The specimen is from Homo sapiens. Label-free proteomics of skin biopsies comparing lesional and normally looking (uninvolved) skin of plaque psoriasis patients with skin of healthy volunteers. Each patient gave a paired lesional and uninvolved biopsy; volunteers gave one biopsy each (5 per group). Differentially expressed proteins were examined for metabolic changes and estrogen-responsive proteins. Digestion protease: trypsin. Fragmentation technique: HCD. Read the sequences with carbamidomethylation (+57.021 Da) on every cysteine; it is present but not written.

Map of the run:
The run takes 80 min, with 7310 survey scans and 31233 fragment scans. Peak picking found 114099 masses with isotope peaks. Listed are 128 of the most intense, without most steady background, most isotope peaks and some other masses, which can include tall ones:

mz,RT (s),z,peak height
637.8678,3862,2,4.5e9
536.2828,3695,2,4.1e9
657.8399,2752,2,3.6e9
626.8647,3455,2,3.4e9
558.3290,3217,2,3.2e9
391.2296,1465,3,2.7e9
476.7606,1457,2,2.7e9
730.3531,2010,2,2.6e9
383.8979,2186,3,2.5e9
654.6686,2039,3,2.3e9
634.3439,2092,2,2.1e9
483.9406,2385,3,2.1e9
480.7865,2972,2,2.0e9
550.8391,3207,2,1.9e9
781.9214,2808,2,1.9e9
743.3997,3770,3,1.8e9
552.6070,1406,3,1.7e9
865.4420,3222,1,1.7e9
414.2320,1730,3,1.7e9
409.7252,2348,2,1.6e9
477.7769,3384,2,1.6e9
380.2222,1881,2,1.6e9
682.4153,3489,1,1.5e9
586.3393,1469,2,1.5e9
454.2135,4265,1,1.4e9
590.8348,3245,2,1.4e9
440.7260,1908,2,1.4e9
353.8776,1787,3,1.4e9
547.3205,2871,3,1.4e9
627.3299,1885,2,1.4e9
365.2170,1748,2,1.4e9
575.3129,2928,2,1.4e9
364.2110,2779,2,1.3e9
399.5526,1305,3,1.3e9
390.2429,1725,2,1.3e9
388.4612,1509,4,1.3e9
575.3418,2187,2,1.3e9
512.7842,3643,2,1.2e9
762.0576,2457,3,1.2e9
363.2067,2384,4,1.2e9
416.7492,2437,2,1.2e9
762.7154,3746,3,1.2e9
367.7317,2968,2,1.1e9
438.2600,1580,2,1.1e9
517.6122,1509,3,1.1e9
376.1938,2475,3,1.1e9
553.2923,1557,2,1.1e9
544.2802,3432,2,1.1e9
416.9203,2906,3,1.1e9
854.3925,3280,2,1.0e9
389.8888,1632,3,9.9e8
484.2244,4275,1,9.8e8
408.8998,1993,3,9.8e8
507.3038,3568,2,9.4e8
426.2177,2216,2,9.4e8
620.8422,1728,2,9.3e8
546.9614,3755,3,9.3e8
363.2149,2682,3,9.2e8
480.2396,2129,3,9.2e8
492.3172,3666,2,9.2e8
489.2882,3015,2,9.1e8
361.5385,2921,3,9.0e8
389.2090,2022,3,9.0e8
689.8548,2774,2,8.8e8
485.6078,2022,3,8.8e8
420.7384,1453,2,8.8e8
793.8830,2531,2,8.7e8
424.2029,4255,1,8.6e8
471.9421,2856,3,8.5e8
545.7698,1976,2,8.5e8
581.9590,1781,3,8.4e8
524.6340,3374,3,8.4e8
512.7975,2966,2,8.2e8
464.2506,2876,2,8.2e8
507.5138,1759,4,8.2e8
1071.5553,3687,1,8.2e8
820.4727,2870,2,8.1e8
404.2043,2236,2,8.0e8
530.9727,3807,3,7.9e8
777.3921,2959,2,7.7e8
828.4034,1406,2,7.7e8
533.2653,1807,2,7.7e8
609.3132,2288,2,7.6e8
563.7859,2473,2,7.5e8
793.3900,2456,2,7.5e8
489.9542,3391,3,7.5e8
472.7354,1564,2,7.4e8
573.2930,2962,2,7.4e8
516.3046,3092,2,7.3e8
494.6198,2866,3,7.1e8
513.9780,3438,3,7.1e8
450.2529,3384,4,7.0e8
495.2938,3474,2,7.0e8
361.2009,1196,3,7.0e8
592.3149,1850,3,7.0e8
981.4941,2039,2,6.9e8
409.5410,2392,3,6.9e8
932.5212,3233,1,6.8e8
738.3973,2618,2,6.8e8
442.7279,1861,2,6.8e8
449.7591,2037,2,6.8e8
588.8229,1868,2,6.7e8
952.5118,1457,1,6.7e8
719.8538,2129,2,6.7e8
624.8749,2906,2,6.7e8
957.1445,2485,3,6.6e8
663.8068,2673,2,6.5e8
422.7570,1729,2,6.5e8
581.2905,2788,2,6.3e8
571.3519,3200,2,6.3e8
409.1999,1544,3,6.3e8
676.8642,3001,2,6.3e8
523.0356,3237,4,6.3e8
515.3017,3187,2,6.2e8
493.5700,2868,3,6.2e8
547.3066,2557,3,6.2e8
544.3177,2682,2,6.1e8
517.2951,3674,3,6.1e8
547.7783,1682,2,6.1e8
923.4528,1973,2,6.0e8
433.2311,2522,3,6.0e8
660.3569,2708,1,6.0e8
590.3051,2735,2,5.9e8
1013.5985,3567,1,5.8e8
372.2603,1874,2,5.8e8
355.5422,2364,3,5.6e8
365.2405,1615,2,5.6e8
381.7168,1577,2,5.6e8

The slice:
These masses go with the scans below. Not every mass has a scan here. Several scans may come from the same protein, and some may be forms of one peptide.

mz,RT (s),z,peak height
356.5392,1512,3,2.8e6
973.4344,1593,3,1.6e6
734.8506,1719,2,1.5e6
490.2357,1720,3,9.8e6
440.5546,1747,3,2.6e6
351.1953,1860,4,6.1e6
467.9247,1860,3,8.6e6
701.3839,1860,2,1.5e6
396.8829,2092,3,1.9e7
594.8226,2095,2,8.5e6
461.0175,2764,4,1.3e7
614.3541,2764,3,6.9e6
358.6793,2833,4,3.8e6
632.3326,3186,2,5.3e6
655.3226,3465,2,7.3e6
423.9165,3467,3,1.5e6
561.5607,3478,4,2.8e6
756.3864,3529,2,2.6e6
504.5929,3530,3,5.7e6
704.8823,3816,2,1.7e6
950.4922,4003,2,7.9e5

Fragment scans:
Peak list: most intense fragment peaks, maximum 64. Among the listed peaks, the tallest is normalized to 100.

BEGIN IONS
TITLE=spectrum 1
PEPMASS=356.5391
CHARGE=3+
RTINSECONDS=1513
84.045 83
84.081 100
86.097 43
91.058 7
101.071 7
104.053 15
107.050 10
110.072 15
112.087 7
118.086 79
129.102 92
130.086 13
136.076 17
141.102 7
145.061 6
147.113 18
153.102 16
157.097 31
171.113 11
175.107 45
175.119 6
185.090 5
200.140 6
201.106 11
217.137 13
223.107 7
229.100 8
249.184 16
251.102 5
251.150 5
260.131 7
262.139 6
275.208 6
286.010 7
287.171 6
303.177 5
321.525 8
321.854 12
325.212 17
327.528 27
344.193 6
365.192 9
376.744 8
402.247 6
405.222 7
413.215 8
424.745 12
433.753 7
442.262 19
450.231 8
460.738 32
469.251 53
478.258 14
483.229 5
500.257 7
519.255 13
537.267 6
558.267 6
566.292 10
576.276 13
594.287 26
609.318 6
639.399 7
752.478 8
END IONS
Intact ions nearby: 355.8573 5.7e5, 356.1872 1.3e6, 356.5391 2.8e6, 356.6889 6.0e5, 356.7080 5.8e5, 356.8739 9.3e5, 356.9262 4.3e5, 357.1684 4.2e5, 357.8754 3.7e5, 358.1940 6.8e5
Ranking:
1. SPMLNHLKK 99%
Explained peaks: Imm-K-NH3 (84.081); y1-H2O (129.102); Imm-L/I (86.097); a2 (157.097); y8^3+ (327.528); y7^2+ (442.262); y1 (147.113); Imm-M (104.053); Imm-H (110.072); y1-NH3 (130.086); y6 (752.478); y6^2+ (376.744); y5 (639.399); y7-NH3^2+ (433.753); y2 (275.208); b2 (185.090)

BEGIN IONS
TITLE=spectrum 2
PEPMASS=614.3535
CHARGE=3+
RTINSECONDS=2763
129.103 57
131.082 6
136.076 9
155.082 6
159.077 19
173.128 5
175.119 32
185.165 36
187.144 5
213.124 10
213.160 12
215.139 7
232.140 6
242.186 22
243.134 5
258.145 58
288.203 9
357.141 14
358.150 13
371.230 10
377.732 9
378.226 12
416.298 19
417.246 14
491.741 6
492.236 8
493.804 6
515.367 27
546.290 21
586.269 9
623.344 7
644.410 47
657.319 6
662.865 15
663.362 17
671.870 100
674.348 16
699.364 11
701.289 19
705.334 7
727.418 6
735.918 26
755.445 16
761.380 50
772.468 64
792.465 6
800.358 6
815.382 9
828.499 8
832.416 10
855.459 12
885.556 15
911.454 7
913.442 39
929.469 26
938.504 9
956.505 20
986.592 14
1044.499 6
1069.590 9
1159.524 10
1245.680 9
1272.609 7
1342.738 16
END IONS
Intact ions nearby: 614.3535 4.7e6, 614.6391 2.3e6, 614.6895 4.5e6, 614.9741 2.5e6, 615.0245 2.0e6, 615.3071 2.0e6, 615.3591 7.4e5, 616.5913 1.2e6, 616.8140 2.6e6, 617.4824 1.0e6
Ranking:
1. TGVLKPGSDTLQEVKLR 99%
Explained peaks: y12^2+ (671.870); y6 (772.468); b3 (258.145); y5 (644.410); y1 (175.119); y4 (515.367); y13^2+ (735.918); LK internal (242.186); b10 (956.505); y3 (416.298); b2 (159.077); y12-NH3^2+ (663.362); y12 (1342.738); y6-NH3 (755.445); y12-H2O^2+ (662.865); y7 (885.556); y8 (986.592); PGSD internal (357.141); y6-NH3^2+ (378.226); b9 (855.459); b4 (371.230); y11 (1245.680); y6-H2O^2+ (377.732); b11 (1069.590); y2 (288.203); y11^2+ (623.344); TL internal (215.139); y8^2+ (493.804); PG internal (155.082); a2 (131.082); y14^2+ (792.465); TL-CO internal (187.144)
Likely co-fragmented peptide: IVYGHLDDPASQEIER, 3+, precursor 614.64. Ions: b2 (213.160); y3 (417.246); y4 (546.290); y5 (674.348); y6 (761.380); y7 (832.416); b8 (913.442); y8 (929.469); y9 (1044.499); y10 (1159.524); y11 (1272.609)

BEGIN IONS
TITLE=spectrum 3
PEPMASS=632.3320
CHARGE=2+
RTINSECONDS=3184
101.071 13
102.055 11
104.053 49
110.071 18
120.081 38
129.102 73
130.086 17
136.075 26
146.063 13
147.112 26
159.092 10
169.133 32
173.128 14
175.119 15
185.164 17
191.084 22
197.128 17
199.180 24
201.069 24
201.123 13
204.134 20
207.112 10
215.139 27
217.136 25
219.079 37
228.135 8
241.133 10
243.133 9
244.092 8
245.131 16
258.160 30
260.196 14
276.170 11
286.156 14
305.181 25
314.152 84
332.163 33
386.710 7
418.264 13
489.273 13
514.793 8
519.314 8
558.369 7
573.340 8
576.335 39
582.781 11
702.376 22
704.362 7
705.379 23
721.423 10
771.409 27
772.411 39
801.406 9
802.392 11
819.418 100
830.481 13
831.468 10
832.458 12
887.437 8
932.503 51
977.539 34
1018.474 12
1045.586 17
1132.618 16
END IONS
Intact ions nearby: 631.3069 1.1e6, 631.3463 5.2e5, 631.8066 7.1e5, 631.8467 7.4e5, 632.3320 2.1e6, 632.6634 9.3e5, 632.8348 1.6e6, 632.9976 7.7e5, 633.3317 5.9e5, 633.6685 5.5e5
Ranking:
1. MSLINEGTLTGK 99%
Explained peaks: y8 (819.418); b3-H2O (314.152); y1-H2O (129.102); y9 (932.503); Imm-M (104.053); y6 (576.335); b2 (219.079); b3 (332.163); TL internal (215.139); y1 (147.112); y3 (305.181); b2-H2O (201.069); y7 (705.379); a2 (191.084); y2 (204.134); y10 (1045.586); y1-NH3 (130.086); TL-H2O internal (197.128); y11 (1132.618); SL-CO internal (173.128); y4 (418.264); SL internal (201.123); y8-NH3 (802.392); Imm-E (102.055); y8-H2O (801.406); IN internal (228.135); NE internal (244.092); y5 (519.314)

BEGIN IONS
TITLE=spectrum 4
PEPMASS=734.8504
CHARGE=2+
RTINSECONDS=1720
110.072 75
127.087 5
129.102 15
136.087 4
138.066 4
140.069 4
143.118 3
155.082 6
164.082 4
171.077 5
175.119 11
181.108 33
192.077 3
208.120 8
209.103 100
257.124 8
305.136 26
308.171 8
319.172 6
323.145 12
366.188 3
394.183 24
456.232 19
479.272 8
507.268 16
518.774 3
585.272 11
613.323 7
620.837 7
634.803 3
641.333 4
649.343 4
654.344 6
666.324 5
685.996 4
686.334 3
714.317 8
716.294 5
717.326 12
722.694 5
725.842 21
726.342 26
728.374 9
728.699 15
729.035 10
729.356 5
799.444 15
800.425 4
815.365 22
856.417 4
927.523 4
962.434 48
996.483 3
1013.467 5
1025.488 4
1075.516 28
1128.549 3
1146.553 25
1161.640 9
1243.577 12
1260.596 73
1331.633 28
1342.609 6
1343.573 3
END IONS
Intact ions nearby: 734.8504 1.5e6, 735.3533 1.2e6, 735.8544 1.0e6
Ranking:
1. HANALFTEEHGSR 99%
Explained peaks: b2 (209.103); Imm-H (110.072); y11 (1260.596); y8 (962.434); a2 (181.108); y9 (1075.516); y12 (1331.633); b3-H2O (305.136); p-NH3^2+ (726.342); y10 (1146.553); b4 (394.183); y7 (815.365); p-H2O^2+ (725.842); y4 (456.232); b5 (507.268); b3 (323.145); y11-NH3 (1243.577); y5 (585.272); y1 (175.119); a5 (479.272); ANA internal (257.124); y6 (714.317); y3 (319.172); y12^2+ (666.324); b9 (1013.467); a4 (366.188); y10-H2O (1128.549)

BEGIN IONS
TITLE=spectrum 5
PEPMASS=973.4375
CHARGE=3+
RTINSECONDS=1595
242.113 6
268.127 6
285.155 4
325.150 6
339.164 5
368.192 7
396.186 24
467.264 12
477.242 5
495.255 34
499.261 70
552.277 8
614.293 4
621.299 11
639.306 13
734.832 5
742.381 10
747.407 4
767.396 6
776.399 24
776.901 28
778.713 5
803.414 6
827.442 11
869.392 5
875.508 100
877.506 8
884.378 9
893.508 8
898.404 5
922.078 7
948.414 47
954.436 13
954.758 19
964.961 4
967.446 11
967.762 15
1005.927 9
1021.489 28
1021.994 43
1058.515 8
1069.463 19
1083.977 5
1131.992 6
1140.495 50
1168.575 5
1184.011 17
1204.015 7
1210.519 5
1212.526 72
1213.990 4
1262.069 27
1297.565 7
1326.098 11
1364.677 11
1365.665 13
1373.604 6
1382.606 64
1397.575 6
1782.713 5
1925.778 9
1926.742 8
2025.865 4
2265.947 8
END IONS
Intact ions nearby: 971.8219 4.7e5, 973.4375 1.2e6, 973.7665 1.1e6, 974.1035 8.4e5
Ranking: none found

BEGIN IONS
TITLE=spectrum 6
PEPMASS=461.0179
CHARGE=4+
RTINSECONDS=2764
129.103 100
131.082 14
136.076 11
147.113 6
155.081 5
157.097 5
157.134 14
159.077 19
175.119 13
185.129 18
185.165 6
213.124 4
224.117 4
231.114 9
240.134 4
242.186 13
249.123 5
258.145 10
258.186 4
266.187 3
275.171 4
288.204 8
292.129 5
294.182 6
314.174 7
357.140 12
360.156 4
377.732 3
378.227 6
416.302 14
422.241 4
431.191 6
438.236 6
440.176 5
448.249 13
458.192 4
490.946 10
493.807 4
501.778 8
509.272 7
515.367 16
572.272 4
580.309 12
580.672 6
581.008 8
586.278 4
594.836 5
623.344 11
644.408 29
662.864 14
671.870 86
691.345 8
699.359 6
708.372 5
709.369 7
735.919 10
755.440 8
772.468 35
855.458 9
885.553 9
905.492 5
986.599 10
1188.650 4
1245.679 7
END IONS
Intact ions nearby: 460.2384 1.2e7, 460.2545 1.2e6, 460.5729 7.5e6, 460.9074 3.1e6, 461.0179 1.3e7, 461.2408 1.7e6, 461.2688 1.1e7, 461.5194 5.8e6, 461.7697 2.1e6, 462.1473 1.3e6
The same neutral mass as scan 2, in a different charge state and at about the same time. Recurring here: that scan's y6, y7, y8, y8^2+, y11, y11^2+, y12^2+ and y13^2+.
Ranking:
1. TGVLKPGSDTLQEVKLR 99%
Explained peaks: GV-CO internal (129.103); y12^2+ (671.870); y6 (772.468); y5 (644.408); b2 (159.077); y4 (515.367); y3 (416.302); y12-H2O^2+ (662.864); a2 (131.082); LK internal (242.186); y1 (175.119); y12^3+ (448.249); PGSD internal (357.140); y11^2+ (623.344); b3 (258.145); y13^3+ (490.946); y13^2+ (735.919); y8 (986.599); y7 (885.553); b9 (855.458); y6-NH3 (755.440); y2 (288.204); y16^3+ isotope (581.008); y11 (1245.679); y16^3+ (580.672); y6-NH3^2+ (378.227); PG internal (155.081); y10^2+ (594.836); GV internal (157.097); b3-H2O (240.134); y4^2+ (258.186); y8^2+ (493.807); y10 (1188.650); PGSDT internal (458.192); y6-H2O^2+ (377.732)
Likely co-fragmented peptide: EFTPPVQAAYQK, 3+, precursor 460.24. Ions: y1 (147.113); y2 (275.171); y3 (438.236); y4 (509.272); b5 (572.272); y5 (580.309); y6 (708.372)

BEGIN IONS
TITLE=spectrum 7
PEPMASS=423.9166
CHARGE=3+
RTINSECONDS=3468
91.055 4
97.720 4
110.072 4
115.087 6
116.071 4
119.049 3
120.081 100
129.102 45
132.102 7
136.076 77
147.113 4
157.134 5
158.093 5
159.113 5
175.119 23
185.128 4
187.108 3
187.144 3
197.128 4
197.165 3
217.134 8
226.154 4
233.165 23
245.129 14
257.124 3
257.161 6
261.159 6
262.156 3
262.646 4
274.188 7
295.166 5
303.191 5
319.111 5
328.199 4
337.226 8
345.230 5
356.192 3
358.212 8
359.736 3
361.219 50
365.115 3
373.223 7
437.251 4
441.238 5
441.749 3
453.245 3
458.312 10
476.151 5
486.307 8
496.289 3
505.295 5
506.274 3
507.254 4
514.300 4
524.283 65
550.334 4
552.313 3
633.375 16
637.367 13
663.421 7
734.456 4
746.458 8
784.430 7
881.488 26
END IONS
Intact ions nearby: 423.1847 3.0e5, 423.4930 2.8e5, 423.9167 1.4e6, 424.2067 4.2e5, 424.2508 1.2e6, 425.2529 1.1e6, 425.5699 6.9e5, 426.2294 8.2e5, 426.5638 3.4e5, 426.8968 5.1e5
Ranking:
1. FLKPFLYSVR 99%
Explained peaks: Imm-F (120.081); Imm-Y (136.076); y4 (524.283); y3 (361.219); y7 (881.488); y1 (175.119); a2 (233.165); b5 (633.375); PF internal (245.129); y5 (637.367); a4 (458.312); b6 (746.458); PFL internal (358.212); b4 (486.307); PF-CO internal (217.134); y2 (274.188); KPF internal (373.223); y6 (784.430); b2 (261.159); y2-NH3 (257.161); y8^2+ (505.295); SV-CO internal (159.113); y1-NH3 (158.093); y4-NH3 (507.254); KP internal (226.154); y4^2+ (262.646); SV internal (187.108); y4-H2O (506.274); y8-H2O^2+ (496.289)

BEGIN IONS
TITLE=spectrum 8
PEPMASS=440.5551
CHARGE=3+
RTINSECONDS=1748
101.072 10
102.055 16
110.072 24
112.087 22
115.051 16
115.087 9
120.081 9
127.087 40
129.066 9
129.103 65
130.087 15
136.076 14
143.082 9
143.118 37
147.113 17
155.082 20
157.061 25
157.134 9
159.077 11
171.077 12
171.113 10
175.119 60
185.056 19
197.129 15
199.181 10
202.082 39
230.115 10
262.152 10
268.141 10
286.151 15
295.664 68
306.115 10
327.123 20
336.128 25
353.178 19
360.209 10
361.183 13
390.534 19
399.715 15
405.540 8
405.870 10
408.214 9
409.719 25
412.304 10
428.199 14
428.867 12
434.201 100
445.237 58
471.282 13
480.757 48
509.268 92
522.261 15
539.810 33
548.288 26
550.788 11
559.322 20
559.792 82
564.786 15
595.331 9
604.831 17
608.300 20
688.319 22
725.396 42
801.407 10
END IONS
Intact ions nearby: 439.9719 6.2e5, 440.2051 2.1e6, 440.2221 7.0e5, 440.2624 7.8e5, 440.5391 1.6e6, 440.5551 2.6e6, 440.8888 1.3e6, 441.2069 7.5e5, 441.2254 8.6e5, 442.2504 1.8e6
Ranking:
1. SNTGAAIDQMRR 99%
Explained peaks: y9^2+ (509.268); y10^2+ (559.792); y4^2+ (295.664); y1 (175.119); y7^2+ (445.237); y8^2+ (480.757); b2 (202.082); y6^2+ (409.719); y5-NH3 (688.319); Imm-R-NH3 (112.087); y11-NH3^2+ (608.300); b2-NH3 (185.056); y5^2+ (353.178); y10-H2O^2+ (550.788); y6-NH3 (801.407); Imm-Q (101.072); TGA internal (230.115)

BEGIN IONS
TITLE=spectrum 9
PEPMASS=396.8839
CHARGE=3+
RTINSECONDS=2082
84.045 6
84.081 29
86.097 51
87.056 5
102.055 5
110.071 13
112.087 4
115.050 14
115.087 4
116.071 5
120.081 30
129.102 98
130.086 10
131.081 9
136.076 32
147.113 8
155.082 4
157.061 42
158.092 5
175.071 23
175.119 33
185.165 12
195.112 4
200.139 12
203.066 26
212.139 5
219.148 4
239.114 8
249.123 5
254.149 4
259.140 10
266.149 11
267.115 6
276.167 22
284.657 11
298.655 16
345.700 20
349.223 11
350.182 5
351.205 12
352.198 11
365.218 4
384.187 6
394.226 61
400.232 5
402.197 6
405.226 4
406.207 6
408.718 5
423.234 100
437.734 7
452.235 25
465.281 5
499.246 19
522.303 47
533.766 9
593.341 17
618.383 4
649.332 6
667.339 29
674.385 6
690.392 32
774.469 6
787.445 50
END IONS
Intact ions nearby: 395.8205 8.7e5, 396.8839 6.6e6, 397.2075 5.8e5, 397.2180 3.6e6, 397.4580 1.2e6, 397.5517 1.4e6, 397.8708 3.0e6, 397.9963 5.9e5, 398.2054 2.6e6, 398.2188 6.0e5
Ranking:
1. SDAKPPAVFTR 99%
Explained peaks: y3 (423.234); y7^2+ (394.226); y7 (787.445); y4 (522.303); y1 (175.119); y6 (690.392); Imm-F (120.081); b7 (667.339); Imm-K-NH3 (84.081); b2 (203.066); a2 (175.071); y2 (276.167); y6^2+ (345.700); b5 (499.246); y5 (593.341); b6^2+ (298.655); AK internal (200.139); PPA internal (266.149); y2-NH3 (259.140); b4-H2O (384.187); b4 (402.197); y3-NH3 (406.207); b7-H2O (649.332); y1-NH3 (158.092); FT internal (249.123); y3-H2O (405.226); PPAV internal (365.218); Imm-R-NH3 (112.087); PP internal (195.112)

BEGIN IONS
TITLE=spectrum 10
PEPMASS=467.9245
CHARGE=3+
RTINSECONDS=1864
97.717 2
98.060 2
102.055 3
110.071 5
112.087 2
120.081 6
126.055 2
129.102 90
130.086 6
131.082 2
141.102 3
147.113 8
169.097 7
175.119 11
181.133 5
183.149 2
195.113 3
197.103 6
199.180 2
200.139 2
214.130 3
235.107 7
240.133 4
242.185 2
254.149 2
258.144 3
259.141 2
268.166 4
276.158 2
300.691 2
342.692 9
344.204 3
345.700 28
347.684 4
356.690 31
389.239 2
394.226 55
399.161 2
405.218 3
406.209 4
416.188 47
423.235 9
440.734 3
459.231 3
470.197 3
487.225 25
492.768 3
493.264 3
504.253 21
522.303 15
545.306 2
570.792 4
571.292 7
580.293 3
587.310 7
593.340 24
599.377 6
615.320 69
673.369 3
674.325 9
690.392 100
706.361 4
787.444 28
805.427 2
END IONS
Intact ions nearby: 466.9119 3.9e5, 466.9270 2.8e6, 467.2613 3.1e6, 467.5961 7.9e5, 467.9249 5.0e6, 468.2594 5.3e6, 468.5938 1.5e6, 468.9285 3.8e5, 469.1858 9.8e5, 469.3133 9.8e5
Compared with scan 9, this peptide measures about 213.12 Da heavier. Shared peaks include scan 9's y1, y3, y4, y5, y6, y6^2+, y7 and y7^2+. Moved by the same mass, divided by the ion's charge: scan 9's b2 to 416.188 (b4 here), b4 to 615.320 (b6 here), b6^2+ to 405.218 (b8^2+ here).
Ranking:
1. GRSDAKPPAVFTR 99%
Explained peaks: y6 (690.392); b6 (615.320); y7^2+ (394.226); b4 (416.188); b7^2+ (356.690); y7 (787.444); y6^2+ (345.700); b5 (487.225); y5 (593.340); y4 (522.303); y1 (175.119); y3 (423.235); PA internal (169.097); Imm-F (120.081); b2-NH3 (197.103); b7-H2O^2+ (347.684); y3-NH3 (406.209); PAV internal (268.166); b5-NH3 (470.197); a5 (459.231); b9^2+ (440.734); y6-NH3 (673.369); PA-CO internal (141.102); b2 (214.130); b8^2+ (405.218); PP internal (195.113); AK internal (200.139); b4-NH3 (399.161); Imm-R-NH3 (112.087); y2-NH3 (259.141)

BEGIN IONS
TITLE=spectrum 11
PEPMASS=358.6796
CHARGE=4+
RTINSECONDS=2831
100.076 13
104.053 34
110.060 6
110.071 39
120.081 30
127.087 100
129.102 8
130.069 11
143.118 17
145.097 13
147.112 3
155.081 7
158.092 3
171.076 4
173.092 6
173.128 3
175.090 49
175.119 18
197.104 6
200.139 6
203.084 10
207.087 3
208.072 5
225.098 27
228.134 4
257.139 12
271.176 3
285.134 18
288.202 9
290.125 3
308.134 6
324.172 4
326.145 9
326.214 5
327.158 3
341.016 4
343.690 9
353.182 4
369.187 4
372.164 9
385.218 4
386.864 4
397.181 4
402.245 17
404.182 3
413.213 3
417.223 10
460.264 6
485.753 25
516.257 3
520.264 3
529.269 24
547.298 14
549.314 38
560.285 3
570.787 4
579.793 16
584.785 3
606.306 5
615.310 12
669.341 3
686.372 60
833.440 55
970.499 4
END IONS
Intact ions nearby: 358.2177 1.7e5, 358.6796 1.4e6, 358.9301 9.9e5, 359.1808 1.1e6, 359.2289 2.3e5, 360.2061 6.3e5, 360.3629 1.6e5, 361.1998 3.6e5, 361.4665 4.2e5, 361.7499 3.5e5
Ranking:
1. AMATSHFHFNLR 99%
Explained peaks: y5 (686.372); y6 (833.440); a2 (175.090); Imm-H (110.071); y4 (549.314); Imm-M (104.053); Imm-F (120.081); SH internal (225.098); y7^2+ (485.753); y8^2+ (529.269); y1 (175.119); HF internal (285.134); y3 (402.245); y9^2+ (579.793); AT-CO internal (145.097); y10^2+ (615.310); HF-CO internal (257.139); b2 (203.084); y6^2+ (417.223); SHF internal (372.164); y5^2+ (343.690); TSH internal (326.145); y2 (288.202); AT-H2O internal (155.081); NL-CO internal (200.139); SH-CO internal (197.104); TSH-H2O internal (308.134); AT internal (173.092); y10-H2O^2+ (606.306); y7^3+ (324.172); NL internal (228.134); y3-NH3 (385.218); y7 (970.499); ATSH internal (397.181); y9^3+ (386.864); y9-H2O^2+ (570.787); y8^3+ (353.182); y8-H2O^2+ (520.264); y5-NH3 (669.341); y2-NH3 (271.176); SH-H2O internal (207.087); y1-NH3 (158.092)

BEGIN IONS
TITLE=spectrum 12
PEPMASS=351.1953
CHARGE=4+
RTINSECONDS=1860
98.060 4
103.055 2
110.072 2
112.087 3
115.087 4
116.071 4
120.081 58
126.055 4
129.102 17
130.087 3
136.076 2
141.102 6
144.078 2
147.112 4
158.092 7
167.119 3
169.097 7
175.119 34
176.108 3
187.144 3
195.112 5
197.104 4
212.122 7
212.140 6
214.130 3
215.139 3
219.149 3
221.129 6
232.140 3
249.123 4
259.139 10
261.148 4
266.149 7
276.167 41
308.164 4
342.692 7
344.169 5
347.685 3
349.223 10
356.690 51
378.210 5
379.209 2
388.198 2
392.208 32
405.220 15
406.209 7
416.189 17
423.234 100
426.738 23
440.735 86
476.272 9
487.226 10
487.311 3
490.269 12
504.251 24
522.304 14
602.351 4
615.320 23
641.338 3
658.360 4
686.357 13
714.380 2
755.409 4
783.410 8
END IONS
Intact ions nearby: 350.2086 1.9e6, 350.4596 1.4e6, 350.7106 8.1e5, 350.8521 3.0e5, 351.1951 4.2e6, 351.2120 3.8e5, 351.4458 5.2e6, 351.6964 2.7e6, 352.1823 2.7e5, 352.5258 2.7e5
The same neutral mass as scan 10, in a different charge state and at about the same time. The peaks in common include that scan's b5, b6, b7^2+, b8^2+, b9^2+, y1, y3 and y4.
Ranking:
1. GRSDAKPPAVFTR 99%
Explained peaks: y3 (423.234); b9^2+ (440.735); Imm-F (120.081); b7^2+ (356.690); y2 (276.167); y1 (175.119); b6 (615.320); b4 (416.189); b8^2+ (405.220); y4 (522.304); b10^2+ (490.269); b5 (487.226); y2-NH3 (259.139); y1-NH3 (158.092); y3^2+ (212.122); PPA internal (266.149); y3-NH3 (406.209); PA internal (169.097); PA-CO internal (141.102); FT-CO internal (221.129); PP internal (195.112); FT internal (249.123); b6^2+ (308.164); b2-NH3 (197.104); PP-CO internal (167.119); b7-H2O^2+ (347.685); Imm-R-NH3 (112.087); b2 (214.130)

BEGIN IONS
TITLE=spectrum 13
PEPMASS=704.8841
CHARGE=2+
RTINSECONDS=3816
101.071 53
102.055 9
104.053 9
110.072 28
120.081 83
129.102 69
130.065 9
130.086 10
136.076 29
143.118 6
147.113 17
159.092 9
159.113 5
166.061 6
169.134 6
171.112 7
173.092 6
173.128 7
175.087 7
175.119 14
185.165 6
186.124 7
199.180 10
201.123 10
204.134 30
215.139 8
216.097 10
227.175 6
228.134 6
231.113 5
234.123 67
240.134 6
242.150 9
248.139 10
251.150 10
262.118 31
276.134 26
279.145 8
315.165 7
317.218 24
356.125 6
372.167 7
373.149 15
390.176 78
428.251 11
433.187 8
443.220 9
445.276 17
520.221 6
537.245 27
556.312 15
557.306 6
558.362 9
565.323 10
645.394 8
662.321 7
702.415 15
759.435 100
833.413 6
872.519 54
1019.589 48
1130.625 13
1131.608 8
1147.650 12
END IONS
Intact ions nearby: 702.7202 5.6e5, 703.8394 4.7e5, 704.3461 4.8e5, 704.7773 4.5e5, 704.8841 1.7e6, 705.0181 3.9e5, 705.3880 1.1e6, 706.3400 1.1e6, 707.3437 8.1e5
Ranking:
1. NFQFIGGSLQIGK 99%
Explained peaks: y8 (759.435); Imm-F (120.081); b3 (390.176); y1-H2O (129.102); a2 (234.123); y9 (872.519); Imm-Q (101.071); y10 (1019.589); b2 (262.118); y2 (204.134); b4 (537.245); FQ internal (276.134); y3 (317.218); y1 (147.113); y4 (445.276); b3-NH3 (373.149); y7 (702.415); y11-NH3 (1130.625); y11 (1147.650); y4-NH3 (428.251); y1-NH3 (130.086); FQ-CO internal (248.139); SL internal (201.123); y11-H2O^2+ (565.323); y5 (558.362); LQ internal (242.150); y6 (645.394); b3-H2O (372.167); SL-CO internal (173.128); IG internal (171.112); y2-H2O (186.124); IGGS internal (315.165); IGG internal (228.134); IG-CO internal (143.118); b4-NH3 (520.221)

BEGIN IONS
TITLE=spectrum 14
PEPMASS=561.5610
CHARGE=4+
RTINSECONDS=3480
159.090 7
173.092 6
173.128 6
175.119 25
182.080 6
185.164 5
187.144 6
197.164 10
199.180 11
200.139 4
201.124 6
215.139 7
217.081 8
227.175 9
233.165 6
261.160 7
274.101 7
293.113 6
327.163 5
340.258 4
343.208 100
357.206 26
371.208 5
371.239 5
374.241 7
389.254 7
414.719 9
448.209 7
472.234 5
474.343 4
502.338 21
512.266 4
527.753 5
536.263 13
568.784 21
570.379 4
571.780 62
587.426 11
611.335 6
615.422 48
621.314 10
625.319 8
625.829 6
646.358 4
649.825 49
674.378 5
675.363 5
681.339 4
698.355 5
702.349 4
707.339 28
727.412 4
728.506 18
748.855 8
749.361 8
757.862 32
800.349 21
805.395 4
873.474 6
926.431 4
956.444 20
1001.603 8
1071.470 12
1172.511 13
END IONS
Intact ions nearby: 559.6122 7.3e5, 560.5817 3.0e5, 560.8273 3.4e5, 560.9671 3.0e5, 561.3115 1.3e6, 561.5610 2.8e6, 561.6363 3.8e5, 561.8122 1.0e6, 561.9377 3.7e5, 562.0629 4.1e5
Ranking:
1. KFLILITDGVAQDDVRDPAR isolated at M+1 99%
Explained peaks: y3 (343.208); y10^2+ (571.780); y12^2+ (649.825); b5 (615.422); y14^2+ (757.862); y13^2+ (707.339); y6^2+ (357.206); y1 (175.119); b4 (502.338); b6 (728.506); y9^2+ (536.263); a5 (587.426); LI-CO internal (199.180); y11^2+ (621.314); LI internal (227.175); y7^2+ (414.719); TD internal (217.081); y14-H2O^2+ isotope (749.361); y14-H2O^2+ (748.855); b9 (1001.603); FL internal (261.160); b3 (389.254); TDG internal (274.101); FLI internal (374.241); IT internal (215.139); IT-CO internal (187.144); FL-CO internal (233.165); y9-NH3^2+ (527.753); y8^2+ (472.234); y15-H2O^2+ (805.395); LIL internal (340.258); y8-NH3 (926.431); a4 (474.343)

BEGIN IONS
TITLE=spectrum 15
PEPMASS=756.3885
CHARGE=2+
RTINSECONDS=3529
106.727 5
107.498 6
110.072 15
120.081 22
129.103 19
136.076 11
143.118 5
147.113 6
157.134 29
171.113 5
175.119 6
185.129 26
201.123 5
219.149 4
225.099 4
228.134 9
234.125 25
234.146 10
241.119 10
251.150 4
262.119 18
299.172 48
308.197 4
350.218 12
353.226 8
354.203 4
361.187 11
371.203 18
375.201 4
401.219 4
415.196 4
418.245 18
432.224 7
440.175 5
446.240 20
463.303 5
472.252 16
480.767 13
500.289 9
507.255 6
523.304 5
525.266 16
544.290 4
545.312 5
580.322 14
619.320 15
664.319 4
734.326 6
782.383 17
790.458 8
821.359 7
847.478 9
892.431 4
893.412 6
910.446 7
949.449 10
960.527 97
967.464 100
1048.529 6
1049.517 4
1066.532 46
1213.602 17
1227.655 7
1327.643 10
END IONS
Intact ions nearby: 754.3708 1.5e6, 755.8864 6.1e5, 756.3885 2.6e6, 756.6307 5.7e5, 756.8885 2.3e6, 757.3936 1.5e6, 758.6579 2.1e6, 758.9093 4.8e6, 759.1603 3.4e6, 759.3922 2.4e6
Ranking:
1. ALNFVGQYFTHSK 99%
Explained peaks: y8 (967.464); b3 (299.172); y9 (1066.532); a2 (157.134); b2 (185.129); NF-CO internal (234.125); Imm-F (120.081); b4 (446.240); y1-H2O (129.103); a4 (418.245); NF internal (262.119); y3 (371.203); y6 (782.383); y10 (1213.602); y4 (472.252); Imm-H (110.072); y5 (619.320); Imm-Y (136.076); NFV internal (361.187); y11 (1327.643); y8-H2O (949.449); y2 (234.146); LN internal (228.134); y7 (910.446); FVGQ internal (432.224); y1 (147.113); y9-H2O (1048.529); y7-NH3 (893.412); b5 (545.312); LNF internal (375.201); y7-H2O (892.431); HS internal (225.099)

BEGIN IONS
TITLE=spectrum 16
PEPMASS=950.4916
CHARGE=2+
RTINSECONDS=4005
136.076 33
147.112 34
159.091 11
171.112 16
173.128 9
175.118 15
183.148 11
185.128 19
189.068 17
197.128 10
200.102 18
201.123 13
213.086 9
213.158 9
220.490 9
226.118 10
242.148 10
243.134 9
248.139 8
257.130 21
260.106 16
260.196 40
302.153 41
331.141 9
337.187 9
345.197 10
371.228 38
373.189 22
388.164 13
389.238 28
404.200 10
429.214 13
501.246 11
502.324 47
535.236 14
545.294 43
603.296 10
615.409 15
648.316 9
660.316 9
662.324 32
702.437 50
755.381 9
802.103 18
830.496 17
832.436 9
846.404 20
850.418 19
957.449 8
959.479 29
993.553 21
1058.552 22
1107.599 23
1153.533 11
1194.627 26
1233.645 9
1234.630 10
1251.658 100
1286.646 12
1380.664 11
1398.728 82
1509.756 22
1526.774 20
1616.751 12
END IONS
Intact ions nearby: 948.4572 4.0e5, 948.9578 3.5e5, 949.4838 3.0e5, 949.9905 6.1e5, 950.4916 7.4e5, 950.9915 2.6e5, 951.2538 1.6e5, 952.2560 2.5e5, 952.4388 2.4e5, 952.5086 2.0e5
Ranking:
1. IGMAQFGSNYQSIIELK isolated at M+1 99%
Explained peaks: y11 (1251.658); y12 (1398.728); y6 (702.437); y4 (502.324); y9-H2O^2+ (545.294); b3 (302.153); y2 (260.196); y3-H2O (371.228); y1 (147.112); Imm-Y (136.076); y3 (389.238); y10 (1194.627); y9 (1107.599); b4 (373.189); y13-NH3 (1509.756); y8 (993.553); y13 (1526.774); AQ internal (200.102); GM internal (189.068); y7 (830.496); b2 (171.112); GMA internal (260.106); y5 (615.409); SI internal (201.123); GMAQ internal (388.164); b5 (501.246); y11-NH3 (1234.630); a4 (345.197); MAQ internal (331.141); b6 (648.316); IE internal (243.134); SI-CO internal (173.128); y13-NH3^2+ (755.381); y11-H2O (1233.645)

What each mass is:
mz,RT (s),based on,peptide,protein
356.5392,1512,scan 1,SPMLNHLKK,COL6A5
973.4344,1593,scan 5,unknown,-
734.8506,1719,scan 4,HANALFTEEHGSR,COL6A5
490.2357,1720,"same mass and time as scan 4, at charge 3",HANALFTEEHGSR,COL6A5
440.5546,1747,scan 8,SNTGAAIDQMRR,COL6A5
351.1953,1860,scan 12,GRSDAKPPAVFTR,CMA1
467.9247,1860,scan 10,GRSDAKPPAVFTR,CMA1
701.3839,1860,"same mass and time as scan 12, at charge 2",GRSDAKPPAVFTR,CMA1
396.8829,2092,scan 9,SDAKPPAVFTR,CMA1
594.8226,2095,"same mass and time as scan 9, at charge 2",SDAKPPAVFTR,CMA1
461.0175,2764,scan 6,TGVLKPGSDTLQEVKLR,CMA1
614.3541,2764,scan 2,TGVLKPGSDTLQEVKLR,CMA1
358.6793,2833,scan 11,AMATSHFHFNLR,COL6A5
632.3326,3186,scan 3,MSLINEGTLTGK,COL6A5
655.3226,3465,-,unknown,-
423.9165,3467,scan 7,FLKPFLYSVR,COL6A5
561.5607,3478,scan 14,KFLILITDGVAQDDVRDPAR isolated at M+1,COL6A5
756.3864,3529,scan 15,ALNFVGQYFTHSK,COL6A5
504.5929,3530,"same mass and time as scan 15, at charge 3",ALNFVGQYFTHSK,COL6A5
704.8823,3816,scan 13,NFQFIGGSLQIGK,COL6A5
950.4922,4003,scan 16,IGMAQFGSNYQSIIELK isolated at M+1,COL6A5

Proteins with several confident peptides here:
- Scans 1, 3, 4, 7, 8, 11, 13, 14, 15 and 16: 10 peptides of Collagen alpha-5(VI) chain (COL6A5, A8TX70). These scans cover residues 91-112, 179-190, 312-323, 698-722, 730-749, 899-911, 1044-1060 and 2153-2162 of its 2615 residues.
- Scans 2, 6, 9, 10 and 12: 3 peptides of Chymase (CMA1, P23946). These scans cover residues 152-168 and 220-232 of its 247 residues.